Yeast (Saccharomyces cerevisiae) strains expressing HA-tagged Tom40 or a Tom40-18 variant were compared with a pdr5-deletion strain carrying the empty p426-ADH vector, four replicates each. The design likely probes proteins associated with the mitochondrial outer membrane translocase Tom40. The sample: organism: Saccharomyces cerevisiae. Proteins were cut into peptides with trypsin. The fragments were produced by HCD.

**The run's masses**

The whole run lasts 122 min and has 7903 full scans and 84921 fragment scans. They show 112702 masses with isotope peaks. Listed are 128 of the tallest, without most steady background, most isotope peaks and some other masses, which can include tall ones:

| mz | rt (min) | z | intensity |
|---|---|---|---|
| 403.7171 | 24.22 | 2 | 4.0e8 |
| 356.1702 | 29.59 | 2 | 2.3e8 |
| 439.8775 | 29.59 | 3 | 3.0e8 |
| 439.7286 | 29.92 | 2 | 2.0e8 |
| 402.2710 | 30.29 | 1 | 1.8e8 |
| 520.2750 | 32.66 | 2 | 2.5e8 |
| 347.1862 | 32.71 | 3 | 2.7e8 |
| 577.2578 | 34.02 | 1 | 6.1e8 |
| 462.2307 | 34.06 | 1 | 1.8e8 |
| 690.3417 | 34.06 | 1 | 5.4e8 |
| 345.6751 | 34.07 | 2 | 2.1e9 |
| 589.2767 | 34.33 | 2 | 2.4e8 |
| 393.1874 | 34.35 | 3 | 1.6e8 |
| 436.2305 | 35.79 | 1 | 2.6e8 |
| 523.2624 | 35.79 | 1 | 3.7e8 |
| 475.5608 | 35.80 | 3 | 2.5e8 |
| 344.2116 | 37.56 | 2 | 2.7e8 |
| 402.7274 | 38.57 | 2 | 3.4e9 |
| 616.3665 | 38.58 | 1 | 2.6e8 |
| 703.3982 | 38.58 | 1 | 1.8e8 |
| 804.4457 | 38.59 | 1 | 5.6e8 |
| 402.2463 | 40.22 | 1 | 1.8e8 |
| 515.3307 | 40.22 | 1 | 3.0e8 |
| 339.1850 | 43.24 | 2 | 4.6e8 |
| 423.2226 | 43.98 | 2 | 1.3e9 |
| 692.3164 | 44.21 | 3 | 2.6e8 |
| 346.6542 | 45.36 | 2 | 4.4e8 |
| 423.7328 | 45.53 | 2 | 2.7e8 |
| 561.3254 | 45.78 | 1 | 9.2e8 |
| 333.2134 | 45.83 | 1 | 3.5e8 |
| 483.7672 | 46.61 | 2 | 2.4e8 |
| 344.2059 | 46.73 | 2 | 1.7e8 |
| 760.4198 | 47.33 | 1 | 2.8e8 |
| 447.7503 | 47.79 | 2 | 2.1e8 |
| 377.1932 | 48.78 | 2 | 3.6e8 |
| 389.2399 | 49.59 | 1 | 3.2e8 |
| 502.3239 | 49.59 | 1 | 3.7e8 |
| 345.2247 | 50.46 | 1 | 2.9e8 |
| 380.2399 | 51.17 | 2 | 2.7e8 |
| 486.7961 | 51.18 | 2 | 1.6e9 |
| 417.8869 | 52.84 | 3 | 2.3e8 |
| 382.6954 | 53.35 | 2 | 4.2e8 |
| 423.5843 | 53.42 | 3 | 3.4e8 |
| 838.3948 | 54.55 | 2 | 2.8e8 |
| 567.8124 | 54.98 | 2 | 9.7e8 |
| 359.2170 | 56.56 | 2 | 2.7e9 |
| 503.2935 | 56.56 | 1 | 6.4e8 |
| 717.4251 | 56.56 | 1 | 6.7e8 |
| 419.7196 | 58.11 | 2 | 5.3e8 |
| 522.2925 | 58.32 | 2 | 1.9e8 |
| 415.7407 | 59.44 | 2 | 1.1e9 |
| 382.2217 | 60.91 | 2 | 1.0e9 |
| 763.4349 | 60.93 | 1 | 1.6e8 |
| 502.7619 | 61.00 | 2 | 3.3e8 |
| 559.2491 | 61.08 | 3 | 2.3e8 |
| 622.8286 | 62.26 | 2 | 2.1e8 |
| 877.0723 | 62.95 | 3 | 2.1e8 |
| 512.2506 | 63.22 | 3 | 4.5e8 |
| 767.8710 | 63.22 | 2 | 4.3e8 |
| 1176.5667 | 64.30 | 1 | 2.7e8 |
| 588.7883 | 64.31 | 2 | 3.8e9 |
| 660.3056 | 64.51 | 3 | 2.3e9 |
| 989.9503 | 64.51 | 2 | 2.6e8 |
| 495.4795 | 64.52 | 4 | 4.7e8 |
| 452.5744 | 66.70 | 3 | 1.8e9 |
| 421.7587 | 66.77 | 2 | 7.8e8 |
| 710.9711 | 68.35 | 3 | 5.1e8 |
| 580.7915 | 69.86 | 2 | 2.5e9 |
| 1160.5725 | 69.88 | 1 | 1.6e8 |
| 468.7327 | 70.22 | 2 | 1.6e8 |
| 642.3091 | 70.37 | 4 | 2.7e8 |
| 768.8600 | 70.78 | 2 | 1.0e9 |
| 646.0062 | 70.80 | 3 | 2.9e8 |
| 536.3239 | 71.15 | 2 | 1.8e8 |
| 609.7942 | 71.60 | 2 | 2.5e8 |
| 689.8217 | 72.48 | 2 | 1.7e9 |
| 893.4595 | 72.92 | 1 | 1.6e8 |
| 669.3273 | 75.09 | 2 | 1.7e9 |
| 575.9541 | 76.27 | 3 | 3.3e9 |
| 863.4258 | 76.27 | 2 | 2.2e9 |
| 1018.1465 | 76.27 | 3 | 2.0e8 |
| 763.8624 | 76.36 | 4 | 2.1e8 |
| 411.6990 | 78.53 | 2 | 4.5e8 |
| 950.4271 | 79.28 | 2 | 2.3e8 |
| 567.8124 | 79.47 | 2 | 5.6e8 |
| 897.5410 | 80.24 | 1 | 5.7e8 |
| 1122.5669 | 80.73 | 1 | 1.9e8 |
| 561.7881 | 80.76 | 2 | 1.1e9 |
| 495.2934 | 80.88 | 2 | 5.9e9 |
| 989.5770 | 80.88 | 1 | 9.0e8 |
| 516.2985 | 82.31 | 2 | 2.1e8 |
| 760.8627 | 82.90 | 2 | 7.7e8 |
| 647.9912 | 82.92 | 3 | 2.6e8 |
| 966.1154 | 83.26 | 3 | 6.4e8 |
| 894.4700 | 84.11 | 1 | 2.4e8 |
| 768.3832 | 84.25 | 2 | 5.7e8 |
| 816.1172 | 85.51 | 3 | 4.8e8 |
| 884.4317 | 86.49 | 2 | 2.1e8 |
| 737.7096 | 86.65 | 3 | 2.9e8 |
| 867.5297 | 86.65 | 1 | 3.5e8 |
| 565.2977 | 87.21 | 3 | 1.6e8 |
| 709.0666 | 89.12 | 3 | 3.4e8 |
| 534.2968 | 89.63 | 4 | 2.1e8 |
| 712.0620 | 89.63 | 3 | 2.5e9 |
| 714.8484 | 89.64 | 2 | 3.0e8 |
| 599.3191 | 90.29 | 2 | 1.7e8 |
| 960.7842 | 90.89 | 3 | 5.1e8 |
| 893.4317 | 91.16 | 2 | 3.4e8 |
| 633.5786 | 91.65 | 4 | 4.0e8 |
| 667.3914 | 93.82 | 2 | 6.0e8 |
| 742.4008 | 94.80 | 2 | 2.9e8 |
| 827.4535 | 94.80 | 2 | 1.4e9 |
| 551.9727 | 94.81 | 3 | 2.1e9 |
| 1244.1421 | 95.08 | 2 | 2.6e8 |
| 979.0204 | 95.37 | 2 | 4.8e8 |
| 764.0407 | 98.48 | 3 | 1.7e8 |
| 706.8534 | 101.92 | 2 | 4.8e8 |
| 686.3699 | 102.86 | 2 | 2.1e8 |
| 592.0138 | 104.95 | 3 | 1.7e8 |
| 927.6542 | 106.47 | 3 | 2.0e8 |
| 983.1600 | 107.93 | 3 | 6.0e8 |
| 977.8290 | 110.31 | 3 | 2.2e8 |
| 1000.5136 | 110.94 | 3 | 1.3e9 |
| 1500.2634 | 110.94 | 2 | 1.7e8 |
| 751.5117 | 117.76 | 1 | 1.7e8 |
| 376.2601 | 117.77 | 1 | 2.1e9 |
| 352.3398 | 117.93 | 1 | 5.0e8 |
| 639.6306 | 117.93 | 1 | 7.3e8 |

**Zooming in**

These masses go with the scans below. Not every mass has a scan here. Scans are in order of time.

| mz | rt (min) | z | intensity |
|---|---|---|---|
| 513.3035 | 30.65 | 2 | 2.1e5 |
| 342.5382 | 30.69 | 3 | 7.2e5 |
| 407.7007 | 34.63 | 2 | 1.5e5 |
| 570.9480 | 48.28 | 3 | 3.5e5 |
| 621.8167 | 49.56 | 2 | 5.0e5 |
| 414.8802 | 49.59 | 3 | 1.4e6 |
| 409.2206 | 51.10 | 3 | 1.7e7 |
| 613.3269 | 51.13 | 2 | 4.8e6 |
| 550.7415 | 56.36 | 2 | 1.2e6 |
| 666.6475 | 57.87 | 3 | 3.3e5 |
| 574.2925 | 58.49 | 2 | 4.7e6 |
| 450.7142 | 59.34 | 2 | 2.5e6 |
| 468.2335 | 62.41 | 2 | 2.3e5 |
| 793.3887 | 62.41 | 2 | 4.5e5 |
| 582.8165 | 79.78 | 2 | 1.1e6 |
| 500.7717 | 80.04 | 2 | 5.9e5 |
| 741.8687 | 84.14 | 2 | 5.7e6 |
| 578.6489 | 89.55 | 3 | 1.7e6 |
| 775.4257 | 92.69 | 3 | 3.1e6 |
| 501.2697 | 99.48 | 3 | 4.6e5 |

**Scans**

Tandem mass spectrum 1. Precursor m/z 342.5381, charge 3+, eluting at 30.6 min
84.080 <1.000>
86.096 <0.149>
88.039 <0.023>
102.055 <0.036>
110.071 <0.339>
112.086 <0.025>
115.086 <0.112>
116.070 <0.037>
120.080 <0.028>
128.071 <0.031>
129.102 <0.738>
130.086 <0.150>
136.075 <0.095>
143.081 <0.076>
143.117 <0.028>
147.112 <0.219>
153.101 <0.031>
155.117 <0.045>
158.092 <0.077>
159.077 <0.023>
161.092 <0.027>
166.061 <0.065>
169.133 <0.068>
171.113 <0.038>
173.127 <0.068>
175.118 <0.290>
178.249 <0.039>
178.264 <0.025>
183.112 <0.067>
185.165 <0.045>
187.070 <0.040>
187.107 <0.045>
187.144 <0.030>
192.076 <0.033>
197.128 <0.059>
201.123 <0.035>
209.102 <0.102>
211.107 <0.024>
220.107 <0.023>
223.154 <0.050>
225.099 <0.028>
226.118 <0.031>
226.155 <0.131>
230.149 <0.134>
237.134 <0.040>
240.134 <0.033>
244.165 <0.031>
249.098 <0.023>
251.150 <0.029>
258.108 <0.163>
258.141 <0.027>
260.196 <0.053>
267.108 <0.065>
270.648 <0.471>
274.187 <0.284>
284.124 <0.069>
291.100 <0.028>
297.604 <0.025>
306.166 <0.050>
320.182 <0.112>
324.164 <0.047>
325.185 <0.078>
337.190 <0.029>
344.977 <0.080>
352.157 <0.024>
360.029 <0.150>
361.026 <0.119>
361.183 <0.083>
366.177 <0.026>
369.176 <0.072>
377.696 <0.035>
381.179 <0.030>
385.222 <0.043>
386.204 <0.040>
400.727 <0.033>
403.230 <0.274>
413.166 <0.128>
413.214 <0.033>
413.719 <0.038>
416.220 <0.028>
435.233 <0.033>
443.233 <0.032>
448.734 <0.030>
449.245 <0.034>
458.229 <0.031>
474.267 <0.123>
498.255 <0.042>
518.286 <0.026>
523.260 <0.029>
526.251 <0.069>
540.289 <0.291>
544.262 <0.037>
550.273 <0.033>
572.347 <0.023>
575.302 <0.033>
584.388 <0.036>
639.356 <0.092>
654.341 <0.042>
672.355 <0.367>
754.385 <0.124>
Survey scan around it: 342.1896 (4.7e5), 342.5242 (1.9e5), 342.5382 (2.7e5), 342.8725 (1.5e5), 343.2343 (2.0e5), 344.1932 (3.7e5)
Matched peaks:
mz,ion
147.112,y1
260.196,y2
518.286,y4
575.302,y5
672.355,y6
400.727,y7^2
226.155,b2
129.102,y1-18
130.086,y1-17
654.341,y6-18
84.080,K-17 immonium
86.096,L/I immonium
102.055,E immonium
Putative peptide: KPKPGEELK (confidence 0.90)

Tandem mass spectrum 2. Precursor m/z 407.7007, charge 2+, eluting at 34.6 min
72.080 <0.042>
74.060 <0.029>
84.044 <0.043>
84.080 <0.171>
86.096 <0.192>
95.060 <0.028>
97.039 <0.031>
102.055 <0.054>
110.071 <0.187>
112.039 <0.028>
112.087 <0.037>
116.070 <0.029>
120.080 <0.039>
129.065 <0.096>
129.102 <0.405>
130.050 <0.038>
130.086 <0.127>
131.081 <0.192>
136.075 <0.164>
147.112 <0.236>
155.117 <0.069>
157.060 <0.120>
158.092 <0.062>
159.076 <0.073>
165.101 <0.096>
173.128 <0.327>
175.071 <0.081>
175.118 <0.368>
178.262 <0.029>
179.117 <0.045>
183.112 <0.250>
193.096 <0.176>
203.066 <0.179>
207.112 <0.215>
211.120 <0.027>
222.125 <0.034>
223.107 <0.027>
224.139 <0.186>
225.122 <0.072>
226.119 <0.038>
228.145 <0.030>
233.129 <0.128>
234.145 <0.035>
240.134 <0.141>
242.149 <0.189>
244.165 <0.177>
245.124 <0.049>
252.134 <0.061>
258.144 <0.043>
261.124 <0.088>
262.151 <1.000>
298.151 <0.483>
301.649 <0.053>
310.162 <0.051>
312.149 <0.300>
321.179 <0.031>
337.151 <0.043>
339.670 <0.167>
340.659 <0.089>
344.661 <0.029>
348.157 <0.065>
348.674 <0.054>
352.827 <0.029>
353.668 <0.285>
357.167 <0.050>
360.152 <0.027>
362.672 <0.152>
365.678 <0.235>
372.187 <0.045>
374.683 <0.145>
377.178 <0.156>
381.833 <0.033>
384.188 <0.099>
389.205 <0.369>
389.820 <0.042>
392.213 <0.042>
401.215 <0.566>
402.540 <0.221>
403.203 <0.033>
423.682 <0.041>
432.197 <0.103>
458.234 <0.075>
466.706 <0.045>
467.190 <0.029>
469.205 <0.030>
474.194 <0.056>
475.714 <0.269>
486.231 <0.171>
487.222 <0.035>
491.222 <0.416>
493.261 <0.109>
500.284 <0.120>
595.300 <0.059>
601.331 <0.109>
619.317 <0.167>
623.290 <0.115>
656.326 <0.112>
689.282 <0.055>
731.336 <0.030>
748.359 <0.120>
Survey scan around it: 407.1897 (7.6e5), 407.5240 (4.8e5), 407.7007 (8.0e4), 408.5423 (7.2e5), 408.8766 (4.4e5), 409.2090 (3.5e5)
Matched peaks:
mz,ion
147.112,y1
234.145,y2
321.179,y3
392.213,y4
493.261,y5
656.326,y6
159.076,b2
129.102,y1-18
130.086,y1-17
131.081,a2
74.060,T immonium
84.080,K-17 immonium
136.075,Y immonium
Putative peptide: SAYTASSK (confidence 0.90)

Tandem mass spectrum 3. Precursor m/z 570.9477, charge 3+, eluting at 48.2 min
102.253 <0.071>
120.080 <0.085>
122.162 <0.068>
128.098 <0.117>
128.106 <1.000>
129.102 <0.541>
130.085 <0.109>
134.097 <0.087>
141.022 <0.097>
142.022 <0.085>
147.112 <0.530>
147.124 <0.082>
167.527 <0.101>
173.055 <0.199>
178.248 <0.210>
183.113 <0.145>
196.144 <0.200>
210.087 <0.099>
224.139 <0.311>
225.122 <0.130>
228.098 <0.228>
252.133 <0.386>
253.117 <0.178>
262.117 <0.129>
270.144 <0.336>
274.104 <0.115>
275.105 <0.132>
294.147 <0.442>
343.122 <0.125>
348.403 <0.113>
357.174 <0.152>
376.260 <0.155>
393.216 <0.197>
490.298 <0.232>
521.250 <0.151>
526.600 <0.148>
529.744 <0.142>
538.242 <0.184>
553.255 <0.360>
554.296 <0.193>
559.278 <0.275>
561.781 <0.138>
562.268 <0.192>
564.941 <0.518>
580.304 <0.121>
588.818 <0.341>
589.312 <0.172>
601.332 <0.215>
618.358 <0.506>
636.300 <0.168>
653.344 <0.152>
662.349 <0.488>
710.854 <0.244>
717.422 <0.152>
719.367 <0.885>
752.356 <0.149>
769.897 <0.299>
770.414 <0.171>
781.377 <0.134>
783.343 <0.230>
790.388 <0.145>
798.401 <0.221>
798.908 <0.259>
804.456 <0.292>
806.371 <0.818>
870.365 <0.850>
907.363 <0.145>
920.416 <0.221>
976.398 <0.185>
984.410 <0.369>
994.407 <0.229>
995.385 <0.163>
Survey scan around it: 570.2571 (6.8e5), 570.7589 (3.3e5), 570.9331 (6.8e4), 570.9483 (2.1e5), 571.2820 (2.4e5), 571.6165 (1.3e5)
Matched peaks:
mz,ion
147.112,y1
376.260,y3
490.298,y4
618.358,y5
717.422,y6
804.456,y7
588.818,y10^2
662.349,y11^2
719.367,y12^2
769.897,y13^2
798.401,y14^2
173.055,b2
274.104,b3
907.363,b8
994.407,b9
129.102,y1-18
130.085,y1-17
601.332,y5-17
580.304,y10-17^2
653.344,y11-18^2
710.854,y12-17^2
976.398,b9-18
538.242,b10-18^2
564.941,p-18^3
120.080,F immonium
798.908,y14^2 iso1
Putative peptide: N[Deamidated]GTNFDKESVQNTKK (confidence 0.98)

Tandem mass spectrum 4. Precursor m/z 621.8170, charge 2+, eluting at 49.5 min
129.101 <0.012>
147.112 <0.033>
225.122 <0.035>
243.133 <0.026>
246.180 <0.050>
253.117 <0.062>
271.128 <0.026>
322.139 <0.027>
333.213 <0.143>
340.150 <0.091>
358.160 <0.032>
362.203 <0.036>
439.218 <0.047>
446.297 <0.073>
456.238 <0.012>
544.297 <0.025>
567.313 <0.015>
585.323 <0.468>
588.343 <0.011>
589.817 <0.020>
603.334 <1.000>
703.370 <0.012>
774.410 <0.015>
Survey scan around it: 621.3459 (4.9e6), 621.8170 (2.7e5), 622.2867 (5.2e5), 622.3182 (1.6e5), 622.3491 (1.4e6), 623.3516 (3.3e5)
Matched peaks:
mz,ion
588.343,y5
703.370,y6
774.410,y7
456.238,y8^2
589.817,p-64^2
Putative peptide: M[Oxidation]LAHAN[Deamidated]AQTIR (confidence 0.85)

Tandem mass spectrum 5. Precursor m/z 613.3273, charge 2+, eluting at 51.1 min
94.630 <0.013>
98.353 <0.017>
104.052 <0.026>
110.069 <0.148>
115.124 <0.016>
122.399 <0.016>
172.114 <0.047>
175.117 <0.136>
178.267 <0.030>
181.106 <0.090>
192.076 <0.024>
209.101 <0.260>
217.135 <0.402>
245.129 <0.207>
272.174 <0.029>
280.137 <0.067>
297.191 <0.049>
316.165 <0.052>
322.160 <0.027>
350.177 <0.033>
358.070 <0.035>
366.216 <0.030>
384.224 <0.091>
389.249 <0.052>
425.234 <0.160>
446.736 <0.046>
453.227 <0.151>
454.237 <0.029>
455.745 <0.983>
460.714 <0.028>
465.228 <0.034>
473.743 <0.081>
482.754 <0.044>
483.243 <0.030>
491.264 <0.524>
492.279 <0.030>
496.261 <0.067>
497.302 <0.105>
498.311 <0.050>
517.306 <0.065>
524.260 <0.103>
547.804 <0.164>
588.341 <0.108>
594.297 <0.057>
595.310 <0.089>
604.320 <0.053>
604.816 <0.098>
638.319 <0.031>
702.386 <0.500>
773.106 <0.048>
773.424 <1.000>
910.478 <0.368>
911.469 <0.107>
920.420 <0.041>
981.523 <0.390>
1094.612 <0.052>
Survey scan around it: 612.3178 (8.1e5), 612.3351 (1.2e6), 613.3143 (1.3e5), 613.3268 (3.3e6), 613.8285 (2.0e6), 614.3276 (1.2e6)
Matched peaks:
mz,ion
175.117,y1
389.249,y3
517.306,y4
588.341,y5
702.386,y6
773.424,y7
910.478,y8
455.745,y8^2
981.523,y9
491.264,y9^2
1094.612,y10
547.804,y10^2
245.129,b2
316.165,b3
453.227,b4
524.260,b5
446.736,y8-18^2
482.754,y9-17^2
920.420,b9-18
460.714,b9-18^2
217.135,a2
425.234,a4
604.320,p-18^2
604.816,p-17^2
181.106,AH-28 internal
209.101,AH internal
280.137,AHA internal
104.052,M immonium
110.069,H immonium
Putative peptide: MLAHANAQTIR (confidence 0.99)

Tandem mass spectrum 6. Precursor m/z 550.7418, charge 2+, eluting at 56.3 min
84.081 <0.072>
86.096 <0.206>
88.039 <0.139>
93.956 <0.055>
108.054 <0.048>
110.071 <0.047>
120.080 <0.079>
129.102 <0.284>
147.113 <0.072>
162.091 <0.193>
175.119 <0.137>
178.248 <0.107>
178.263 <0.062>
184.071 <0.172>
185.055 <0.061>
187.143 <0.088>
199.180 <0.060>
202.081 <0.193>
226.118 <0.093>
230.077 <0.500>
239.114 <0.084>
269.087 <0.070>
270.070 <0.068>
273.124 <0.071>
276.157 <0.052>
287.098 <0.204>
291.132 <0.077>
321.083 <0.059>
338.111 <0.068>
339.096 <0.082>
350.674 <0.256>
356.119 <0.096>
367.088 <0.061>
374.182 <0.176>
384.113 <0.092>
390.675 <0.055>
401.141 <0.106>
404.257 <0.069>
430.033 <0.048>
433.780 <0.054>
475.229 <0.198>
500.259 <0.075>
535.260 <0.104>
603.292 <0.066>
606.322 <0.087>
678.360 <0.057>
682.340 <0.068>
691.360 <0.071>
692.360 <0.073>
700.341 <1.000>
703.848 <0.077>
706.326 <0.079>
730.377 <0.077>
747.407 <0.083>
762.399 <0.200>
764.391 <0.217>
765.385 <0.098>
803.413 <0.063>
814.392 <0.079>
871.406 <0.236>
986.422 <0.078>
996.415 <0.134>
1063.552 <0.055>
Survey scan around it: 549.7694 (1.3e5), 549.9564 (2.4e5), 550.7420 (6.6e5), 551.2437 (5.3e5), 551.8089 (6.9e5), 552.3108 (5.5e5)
Matched peaks:
mz,ion
374.182,y3
475.229,y4
603.292,y5
700.341,y6
350.674,y6^2
871.406,y8
230.077,b2
287.098,b3
401.141,b4
269.087,b3-18
270.070,b3-17
384.113,b4-17
202.081,a2
226.118,PQ internal
239.114,TH internal
535.260,PQTHA internal
88.039,D immonium
110.071,H immonium
120.080,F immonium
Putative peptide: NDGNPQTHAF (confidence 0.99)

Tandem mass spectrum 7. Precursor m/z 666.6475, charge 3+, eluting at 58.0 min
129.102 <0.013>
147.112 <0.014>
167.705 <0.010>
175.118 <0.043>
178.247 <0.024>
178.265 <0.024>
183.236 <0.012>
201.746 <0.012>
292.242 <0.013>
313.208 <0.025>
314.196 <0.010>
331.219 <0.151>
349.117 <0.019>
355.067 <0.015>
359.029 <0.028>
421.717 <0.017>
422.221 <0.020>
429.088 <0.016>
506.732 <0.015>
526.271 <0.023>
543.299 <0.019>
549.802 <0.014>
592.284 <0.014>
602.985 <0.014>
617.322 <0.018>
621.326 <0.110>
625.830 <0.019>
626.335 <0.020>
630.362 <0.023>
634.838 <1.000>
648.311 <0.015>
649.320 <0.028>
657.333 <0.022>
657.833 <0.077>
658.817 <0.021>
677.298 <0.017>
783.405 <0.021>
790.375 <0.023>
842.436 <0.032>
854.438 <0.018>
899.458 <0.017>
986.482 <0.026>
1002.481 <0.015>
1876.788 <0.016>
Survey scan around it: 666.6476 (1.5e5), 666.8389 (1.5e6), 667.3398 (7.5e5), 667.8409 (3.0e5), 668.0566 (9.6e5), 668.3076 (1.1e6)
Matched peaks:
mz,ion
175.118,y1
630.362,y5
842.436,y7
421.717,y7^2
899.458,y8
986.482,y9
422.221,b4
506.732,b10^2
592.284,b6-18
Putative peptide: AHNVSTSNNSSGPDNDLIR (confidence 0.90)

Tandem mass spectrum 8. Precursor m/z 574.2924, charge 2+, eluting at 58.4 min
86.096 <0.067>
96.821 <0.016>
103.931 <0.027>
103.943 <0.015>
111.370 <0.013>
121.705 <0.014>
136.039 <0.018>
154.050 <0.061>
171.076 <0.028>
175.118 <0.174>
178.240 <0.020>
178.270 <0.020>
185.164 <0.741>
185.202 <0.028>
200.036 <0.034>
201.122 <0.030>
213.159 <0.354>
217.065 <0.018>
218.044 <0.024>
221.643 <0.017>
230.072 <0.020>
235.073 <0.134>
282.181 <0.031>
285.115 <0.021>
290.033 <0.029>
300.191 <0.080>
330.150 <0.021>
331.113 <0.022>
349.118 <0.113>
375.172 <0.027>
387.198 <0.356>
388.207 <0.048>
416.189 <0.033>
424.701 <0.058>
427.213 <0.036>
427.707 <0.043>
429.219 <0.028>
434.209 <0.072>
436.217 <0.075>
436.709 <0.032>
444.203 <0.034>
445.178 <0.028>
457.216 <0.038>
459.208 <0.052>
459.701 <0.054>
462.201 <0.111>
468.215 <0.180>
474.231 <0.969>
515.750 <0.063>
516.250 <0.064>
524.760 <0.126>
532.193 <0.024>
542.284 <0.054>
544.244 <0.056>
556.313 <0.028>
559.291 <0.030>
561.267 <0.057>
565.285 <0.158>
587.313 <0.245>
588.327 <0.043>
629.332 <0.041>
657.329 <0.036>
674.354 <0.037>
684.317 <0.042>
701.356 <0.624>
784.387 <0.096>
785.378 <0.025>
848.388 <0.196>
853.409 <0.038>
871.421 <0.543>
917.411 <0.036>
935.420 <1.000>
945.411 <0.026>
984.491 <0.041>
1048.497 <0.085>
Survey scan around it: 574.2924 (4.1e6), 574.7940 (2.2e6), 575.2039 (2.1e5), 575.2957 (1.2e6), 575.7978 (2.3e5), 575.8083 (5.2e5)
Matched peaks:
mz,ion
175.118,y1
387.198,y3
474.231,y4
587.313,y5
701.356,y6
848.388,y7
424.701,y7^2
935.420,y8
468.215,y8^2
1048.497,y9
524.760,y9^2
213.159,b2
300.191,b3
561.267,b5
674.354,b6
784.387,y7-64
416.189,y7-17^2
871.421,y8-64
917.411,y8-18
436.217,y8-64^2
459.208,y8-18^2
459.701,y8-17^2
515.750,y9-18^2
516.250,y9-17^2
282.181,b3-18
429.219,b4-18
544.244,b5-17
657.329,b6-17
185.164,a2
565.285,p-18^2
201.122,LS internal
217.065,SM[Oxidation]-18 internal
235.073,SM[Oxidation] internal
349.118,SM[Oxidation]N internal
375.172,M[Oxidation]NI internal
462.201,LSM[Oxidation]N internal
86.096,L/I immonium
Putative peptide: VLSM[Oxidation]NISPDR (confidence 0.99)

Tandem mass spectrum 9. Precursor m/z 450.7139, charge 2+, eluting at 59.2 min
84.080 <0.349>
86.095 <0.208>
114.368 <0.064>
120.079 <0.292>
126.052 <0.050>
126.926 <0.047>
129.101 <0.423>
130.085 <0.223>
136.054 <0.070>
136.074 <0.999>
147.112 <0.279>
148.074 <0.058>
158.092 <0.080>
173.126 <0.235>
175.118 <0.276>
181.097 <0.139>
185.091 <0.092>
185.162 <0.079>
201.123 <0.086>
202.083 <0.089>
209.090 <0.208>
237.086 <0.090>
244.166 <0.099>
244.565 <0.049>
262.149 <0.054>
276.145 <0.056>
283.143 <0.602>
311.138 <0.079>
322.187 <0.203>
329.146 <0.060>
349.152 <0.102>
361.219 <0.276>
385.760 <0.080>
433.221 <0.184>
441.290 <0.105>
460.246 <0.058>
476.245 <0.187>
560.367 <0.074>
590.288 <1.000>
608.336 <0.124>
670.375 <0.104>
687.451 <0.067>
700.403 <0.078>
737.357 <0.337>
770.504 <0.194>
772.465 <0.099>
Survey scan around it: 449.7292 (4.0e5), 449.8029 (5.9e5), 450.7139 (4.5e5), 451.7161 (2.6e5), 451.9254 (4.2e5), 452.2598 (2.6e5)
Matched peaks:
mz,ion
175.118,y1
262.149,y2
361.219,y3
476.245,y4
590.288,y5
737.357,y6
311.138,b2
158.092,y1-17
283.143,a2
329.146,NDV internal
120.079,F immonium
136.074,Y immonium
Putative peptide: YFNDVSR (confidence 0.99)

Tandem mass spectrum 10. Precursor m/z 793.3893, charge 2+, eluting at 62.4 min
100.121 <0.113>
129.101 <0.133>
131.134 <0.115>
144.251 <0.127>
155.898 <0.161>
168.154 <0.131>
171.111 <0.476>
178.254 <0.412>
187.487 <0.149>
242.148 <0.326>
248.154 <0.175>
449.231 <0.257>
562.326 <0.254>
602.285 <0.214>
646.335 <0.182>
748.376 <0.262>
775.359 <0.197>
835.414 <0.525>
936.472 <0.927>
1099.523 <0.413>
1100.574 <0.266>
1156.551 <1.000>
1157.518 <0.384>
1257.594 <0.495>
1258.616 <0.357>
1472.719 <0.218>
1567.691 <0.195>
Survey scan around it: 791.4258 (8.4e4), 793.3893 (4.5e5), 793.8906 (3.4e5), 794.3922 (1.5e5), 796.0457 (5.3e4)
Matched peaks:
mz,ion
449.231,y4
562.326,y5
748.376,y7
835.414,y8
936.472,y9
1099.523,y10
1156.551,y11
1257.594,y12
171.111,b2
242.148,b3
129.101,y1-18
Putative peptide: IGASTGYTSGELNSTK (confidence 0.99)

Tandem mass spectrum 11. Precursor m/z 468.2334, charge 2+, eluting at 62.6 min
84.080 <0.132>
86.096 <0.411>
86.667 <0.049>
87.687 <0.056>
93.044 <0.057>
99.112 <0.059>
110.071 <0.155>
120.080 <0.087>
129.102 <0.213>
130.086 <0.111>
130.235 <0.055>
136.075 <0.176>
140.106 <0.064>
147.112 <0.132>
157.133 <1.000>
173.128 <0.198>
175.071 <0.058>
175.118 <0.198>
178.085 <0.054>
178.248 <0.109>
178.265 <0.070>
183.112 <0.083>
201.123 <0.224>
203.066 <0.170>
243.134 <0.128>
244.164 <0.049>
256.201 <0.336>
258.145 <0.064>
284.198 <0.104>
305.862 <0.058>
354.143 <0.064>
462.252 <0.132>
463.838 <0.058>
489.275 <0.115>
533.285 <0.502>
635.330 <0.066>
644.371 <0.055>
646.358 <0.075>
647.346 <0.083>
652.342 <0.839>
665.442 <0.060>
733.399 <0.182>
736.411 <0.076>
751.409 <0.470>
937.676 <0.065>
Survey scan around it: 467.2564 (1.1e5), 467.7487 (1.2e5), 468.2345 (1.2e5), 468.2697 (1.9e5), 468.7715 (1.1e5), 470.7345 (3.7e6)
Matched peaks:
mz,ion
175.118,y1
462.252,y3
533.285,y4
733.399,y6
203.066,b2
175.071,a2
86.096,L/I immonium
Putative peptide: SDSIALC[+71.0371]R (confidence 0.90)

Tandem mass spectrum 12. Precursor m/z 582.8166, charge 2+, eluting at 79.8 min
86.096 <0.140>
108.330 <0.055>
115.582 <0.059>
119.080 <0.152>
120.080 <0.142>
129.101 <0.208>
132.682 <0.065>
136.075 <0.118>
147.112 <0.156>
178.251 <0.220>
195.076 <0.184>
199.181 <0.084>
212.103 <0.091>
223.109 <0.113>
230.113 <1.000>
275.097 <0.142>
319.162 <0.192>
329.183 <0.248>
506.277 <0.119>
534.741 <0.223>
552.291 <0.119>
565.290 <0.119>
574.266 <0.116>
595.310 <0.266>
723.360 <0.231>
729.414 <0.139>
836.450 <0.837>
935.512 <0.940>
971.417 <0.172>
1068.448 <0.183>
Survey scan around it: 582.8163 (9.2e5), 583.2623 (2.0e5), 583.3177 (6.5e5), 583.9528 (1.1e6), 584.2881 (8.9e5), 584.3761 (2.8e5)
Matched peaks:
mz,ion
147.112,y1
319.162,y3
595.310,y5
723.360,y6
836.450,y7
935.512,y8
230.113,b2
329.183,b3
129.101,y1-18
212.103,b2-18
86.096,L/I immonium
136.075,Y immonium
Putative peptide: TQVLQYLGDK (confidence 0.99)

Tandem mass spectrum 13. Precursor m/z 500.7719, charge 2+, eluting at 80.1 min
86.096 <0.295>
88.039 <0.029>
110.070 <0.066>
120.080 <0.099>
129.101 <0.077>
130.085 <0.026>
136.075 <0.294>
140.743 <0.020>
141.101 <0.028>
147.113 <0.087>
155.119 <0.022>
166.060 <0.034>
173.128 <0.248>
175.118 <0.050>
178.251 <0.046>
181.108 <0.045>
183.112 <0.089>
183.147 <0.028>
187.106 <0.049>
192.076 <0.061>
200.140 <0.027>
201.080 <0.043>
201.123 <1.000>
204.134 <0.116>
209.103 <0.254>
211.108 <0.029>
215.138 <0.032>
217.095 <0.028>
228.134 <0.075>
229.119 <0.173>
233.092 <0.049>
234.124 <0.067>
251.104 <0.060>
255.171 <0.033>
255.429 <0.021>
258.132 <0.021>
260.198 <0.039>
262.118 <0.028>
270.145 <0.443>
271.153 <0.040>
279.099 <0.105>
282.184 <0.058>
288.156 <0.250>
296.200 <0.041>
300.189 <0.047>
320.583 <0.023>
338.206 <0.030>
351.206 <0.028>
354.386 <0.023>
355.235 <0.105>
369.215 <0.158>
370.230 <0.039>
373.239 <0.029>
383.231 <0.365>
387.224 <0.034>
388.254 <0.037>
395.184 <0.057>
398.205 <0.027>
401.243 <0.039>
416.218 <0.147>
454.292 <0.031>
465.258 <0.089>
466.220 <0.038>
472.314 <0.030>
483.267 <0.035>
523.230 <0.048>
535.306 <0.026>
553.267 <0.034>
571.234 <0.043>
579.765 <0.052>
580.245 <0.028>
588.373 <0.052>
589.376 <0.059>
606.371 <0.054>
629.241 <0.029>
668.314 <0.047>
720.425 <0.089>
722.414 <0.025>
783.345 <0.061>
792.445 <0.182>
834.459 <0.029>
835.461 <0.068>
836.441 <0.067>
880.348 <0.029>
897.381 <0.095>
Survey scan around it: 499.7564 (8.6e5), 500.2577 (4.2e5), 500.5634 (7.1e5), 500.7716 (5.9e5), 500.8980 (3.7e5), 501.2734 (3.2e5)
Matched peaks:
mz,ion
147.113,y1
260.198,y2
388.254,y3
606.371,y5
792.445,y6
465.258,y7^2
209.103,b2
395.184,b3
466.220,b4
129.101,y1-18
130.085,y1-17
181.108,a2
86.096,L/I immonium
110.070,H immonium
120.080,F immonium
Putative peptide: AHWAFQLK (confidence 0.99)

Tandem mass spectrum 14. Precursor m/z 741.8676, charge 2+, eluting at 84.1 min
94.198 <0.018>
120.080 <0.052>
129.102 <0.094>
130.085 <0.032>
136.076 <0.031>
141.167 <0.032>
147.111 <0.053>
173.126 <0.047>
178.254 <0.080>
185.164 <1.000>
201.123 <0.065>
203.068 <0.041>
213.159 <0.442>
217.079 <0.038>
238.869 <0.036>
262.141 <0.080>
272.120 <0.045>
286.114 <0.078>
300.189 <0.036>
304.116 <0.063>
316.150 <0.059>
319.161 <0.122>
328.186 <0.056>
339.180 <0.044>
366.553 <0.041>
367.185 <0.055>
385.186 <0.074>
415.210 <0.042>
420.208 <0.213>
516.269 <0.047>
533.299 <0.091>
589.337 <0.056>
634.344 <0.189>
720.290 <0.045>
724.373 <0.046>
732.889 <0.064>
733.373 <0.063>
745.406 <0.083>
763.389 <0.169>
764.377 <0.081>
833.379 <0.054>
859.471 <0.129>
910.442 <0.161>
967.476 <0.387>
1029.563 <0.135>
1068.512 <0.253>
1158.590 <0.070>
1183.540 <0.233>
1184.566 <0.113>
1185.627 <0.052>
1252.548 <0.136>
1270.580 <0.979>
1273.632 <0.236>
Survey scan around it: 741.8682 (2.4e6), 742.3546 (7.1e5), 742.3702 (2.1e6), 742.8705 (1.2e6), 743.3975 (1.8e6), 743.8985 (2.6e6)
Matched peaks:
mz,ion
147.111,y1
262.141,y2
319.161,y3
420.208,y4
533.299,y5
634.344,y6
763.389,y7
910.442,y8
967.476,y9
1068.512,y10
1183.540,y11
1270.580,y12
213.159,b2
300.189,b3
516.269,b5
129.102,y1-18
130.085,y1-17
1252.548,y12-18
185.164,a2
173.126,LS-28 internal
201.123,LS internal
203.068,SD internal
304.116,SDT internal
316.150,LSD internal
120.080,F immonium
Putative peptide: VLSDTGFETLTGDK (confidence 0.99)

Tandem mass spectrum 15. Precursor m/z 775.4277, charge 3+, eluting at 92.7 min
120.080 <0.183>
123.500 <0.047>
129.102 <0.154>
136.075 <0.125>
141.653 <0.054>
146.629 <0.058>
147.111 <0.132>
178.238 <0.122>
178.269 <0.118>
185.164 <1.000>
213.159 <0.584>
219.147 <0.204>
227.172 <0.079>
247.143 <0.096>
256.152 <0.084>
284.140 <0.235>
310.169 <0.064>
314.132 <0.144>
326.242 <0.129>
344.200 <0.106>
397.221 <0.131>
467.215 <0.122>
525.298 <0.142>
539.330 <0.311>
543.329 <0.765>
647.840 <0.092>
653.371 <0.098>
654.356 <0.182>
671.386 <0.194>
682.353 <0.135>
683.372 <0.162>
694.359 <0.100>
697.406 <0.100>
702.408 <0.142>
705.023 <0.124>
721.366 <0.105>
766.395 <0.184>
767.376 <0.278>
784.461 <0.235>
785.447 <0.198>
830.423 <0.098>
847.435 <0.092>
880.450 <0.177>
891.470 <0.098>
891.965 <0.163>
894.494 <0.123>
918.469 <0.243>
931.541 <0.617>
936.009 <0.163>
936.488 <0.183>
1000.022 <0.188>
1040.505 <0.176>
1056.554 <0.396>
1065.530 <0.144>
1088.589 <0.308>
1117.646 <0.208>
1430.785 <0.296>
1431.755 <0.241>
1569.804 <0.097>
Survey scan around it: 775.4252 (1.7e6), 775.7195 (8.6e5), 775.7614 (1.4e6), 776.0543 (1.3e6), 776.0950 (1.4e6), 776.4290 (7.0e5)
Matched peaks:
mz,ion
147.111,y1
543.329,y4
671.386,y5
784.461,y6
931.541,y7
1117.646,y9
1430.785,y12
891.965,y15^2
1000.022,y17^2
1056.554,y18^2
213.159,b2
326.242,b3
766.395,b7
894.494,b8
647.840,b12^2
891.470,b16^2
129.102,y1-18
654.356,y5-17
185.164,a2
219.147,VF-28 internal
227.172,IL internal
247.143,VF internal
284.140,PW internal
314.132,PTD internal
397.221,PWI internal
120.080,F immonium
Putative peptide: VILESHSKPTDSVFLQPWIK (confidence 0.99)

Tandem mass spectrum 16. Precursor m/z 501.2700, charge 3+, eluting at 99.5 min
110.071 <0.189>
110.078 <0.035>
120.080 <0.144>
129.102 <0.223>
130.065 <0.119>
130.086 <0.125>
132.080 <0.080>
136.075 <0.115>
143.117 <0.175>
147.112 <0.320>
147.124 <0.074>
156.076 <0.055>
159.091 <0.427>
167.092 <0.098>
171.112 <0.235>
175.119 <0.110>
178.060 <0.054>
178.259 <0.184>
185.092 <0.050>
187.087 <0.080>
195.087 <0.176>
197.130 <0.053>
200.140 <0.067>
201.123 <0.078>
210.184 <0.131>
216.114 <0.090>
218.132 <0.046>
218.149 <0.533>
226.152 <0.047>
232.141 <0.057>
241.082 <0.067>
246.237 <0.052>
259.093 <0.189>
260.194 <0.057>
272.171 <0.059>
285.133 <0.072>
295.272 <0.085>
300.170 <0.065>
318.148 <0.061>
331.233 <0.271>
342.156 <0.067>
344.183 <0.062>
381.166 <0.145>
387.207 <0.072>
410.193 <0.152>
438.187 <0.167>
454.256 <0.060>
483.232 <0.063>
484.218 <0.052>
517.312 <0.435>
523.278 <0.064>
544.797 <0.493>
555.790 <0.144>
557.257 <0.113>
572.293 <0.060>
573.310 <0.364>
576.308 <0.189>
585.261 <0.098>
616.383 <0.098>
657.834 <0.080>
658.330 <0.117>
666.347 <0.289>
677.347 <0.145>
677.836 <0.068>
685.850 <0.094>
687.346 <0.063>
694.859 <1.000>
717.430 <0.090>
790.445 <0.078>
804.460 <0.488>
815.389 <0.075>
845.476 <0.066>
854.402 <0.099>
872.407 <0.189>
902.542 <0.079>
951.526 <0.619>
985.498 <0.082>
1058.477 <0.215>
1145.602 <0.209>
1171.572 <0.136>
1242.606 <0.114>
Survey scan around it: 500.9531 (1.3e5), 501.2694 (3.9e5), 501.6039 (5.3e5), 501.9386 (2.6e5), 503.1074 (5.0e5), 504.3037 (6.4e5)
Matched peaks:
mz,ion
147.112,y1
218.149,y2
331.233,y3
517.312,y4
616.383,y5
717.430,y6
804.460,y7
951.526,y8
544.797,y9^2
1145.602,y10
573.310,y10^2
666.347,y11^2
694.859,y12^2
171.112,b2
985.498,b9
1171.572,b10
129.102,y1-18
130.086,y1-17
200.140,y2-18
201.123,y2-17
657.834,y11-17^2
685.850,y12-18^2
143.117,a2
167.092,GH-28 internal
195.087,GH internal
285.133,HF internal
300.170,WL internal
342.156,GHF internal
381.166,WGH internal
438.187,GWGH internal
110.071,H immonium
120.080,F immonium
159.091,W immonium
658.330,y11-17^2 iso1
Putative peptide: LGWGHFSTVWLAK (confidence 0.99)

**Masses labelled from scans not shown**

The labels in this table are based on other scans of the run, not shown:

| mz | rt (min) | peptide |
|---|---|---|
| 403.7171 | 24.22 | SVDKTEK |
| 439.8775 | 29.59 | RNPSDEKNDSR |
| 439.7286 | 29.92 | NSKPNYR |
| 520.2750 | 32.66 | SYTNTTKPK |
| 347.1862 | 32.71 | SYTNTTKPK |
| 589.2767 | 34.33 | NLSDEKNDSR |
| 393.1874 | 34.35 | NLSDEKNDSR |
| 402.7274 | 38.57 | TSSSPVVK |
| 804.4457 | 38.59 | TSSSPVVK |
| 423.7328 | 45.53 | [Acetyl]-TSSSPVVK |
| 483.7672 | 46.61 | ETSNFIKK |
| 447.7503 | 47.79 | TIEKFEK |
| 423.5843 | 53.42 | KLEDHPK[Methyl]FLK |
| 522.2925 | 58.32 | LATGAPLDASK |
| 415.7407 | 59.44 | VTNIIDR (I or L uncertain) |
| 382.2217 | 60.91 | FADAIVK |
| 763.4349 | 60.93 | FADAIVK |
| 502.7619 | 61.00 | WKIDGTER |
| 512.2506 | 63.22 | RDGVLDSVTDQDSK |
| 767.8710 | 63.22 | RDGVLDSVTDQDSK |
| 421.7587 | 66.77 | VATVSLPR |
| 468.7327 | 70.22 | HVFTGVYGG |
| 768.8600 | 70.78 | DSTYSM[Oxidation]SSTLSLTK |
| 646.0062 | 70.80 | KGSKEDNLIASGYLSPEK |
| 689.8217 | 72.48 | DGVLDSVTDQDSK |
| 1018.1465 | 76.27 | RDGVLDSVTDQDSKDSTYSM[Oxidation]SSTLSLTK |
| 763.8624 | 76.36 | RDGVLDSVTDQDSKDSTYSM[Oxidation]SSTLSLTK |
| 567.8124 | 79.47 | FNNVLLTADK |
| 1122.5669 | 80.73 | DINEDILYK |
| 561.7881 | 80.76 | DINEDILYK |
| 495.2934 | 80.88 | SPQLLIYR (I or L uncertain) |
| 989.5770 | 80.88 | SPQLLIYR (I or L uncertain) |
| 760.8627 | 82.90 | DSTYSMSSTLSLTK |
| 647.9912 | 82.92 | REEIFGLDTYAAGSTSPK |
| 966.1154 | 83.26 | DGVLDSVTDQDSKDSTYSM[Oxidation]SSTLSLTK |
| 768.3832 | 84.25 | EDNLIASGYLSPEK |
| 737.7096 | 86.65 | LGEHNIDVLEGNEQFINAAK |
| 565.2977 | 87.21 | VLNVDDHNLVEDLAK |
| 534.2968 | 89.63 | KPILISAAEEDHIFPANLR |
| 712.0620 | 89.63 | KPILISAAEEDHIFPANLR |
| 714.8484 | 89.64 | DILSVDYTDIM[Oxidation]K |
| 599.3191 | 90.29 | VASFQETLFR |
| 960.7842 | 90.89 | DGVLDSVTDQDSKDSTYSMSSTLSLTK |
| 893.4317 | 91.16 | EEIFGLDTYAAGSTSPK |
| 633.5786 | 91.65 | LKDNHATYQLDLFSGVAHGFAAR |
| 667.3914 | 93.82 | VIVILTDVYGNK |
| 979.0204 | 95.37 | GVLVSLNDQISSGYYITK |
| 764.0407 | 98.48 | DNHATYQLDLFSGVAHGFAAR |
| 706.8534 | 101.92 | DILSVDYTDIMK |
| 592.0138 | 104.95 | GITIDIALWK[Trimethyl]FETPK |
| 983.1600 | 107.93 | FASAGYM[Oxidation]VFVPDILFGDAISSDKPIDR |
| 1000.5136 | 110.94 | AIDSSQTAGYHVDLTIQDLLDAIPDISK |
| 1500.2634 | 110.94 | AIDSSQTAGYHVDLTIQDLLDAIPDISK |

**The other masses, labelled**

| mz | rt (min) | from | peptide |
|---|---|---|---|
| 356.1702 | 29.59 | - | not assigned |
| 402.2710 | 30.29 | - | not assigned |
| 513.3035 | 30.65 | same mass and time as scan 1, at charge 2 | KPKPGEELK |
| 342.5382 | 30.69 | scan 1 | KPKPGEELK |
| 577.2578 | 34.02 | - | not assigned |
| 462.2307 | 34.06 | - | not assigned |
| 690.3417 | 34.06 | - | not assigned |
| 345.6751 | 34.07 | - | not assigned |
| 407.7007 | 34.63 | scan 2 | SAYTASSK |
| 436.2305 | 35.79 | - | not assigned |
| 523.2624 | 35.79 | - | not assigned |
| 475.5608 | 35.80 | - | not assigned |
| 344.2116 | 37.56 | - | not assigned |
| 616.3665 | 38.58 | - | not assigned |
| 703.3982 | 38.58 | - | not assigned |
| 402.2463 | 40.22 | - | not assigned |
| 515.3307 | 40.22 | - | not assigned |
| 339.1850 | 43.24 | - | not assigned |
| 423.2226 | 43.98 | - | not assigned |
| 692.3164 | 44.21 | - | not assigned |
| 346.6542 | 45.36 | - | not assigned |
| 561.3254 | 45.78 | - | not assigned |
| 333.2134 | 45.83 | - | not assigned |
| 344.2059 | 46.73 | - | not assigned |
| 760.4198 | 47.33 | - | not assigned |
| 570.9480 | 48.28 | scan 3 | N[Deamidated]GTNFDKESVQNTKK |
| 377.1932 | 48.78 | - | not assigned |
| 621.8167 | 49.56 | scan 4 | M[Oxidation]LAHAN[Deamidated]AQTIR |
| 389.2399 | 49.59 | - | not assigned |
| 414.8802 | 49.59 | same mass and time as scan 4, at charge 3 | M[Oxidation]LAHAN[Deamidated]AQTIR |
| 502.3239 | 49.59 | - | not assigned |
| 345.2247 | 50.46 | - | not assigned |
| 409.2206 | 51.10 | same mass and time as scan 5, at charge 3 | MLAHANAQTIR |
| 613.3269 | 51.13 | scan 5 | MLAHANAQTIR |
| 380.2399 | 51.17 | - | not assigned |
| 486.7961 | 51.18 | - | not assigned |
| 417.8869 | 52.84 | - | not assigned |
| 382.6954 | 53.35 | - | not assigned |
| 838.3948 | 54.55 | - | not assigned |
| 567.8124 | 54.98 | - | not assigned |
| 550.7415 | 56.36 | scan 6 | NDGNPQTHAF |
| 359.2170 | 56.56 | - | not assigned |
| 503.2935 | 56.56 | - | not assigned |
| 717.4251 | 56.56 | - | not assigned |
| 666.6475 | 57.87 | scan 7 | AHNVSTSNNSSGPDNDLIR |
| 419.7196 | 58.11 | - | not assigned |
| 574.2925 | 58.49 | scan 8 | VLSM[Oxidation]NISPDR |
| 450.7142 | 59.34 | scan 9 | YFNDVSR |
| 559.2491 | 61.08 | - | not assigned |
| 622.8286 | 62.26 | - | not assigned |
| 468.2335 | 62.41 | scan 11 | SDSIALC[+71.0371]R |
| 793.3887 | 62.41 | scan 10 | IGASTGYTSGELNSTK |
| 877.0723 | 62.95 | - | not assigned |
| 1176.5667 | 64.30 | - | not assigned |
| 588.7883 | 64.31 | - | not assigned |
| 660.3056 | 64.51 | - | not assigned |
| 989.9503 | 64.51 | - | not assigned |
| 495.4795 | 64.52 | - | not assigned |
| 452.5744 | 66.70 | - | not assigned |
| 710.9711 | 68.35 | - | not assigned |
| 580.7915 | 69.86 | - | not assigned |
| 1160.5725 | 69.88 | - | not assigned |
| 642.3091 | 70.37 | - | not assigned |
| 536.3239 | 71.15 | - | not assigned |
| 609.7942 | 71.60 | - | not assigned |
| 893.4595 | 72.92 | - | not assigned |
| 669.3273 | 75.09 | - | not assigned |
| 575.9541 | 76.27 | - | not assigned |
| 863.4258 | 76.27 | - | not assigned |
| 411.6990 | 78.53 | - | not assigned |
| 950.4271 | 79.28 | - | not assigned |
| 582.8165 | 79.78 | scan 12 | TQVLQYLGDK |
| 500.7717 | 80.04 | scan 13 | AHWAFQLK |
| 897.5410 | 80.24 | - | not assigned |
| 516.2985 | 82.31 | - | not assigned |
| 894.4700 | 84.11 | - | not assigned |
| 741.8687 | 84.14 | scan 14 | VLSDTGFETLTGDK |
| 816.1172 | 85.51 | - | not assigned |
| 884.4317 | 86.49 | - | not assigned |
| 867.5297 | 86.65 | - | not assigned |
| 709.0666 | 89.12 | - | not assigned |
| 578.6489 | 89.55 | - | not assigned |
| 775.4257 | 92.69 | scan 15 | VILESHSKPTDSVFLQPWIK |
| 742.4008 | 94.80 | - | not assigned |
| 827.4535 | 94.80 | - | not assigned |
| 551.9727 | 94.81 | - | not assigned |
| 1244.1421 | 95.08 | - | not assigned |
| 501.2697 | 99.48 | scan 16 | LGWGHFSTVWLAK |
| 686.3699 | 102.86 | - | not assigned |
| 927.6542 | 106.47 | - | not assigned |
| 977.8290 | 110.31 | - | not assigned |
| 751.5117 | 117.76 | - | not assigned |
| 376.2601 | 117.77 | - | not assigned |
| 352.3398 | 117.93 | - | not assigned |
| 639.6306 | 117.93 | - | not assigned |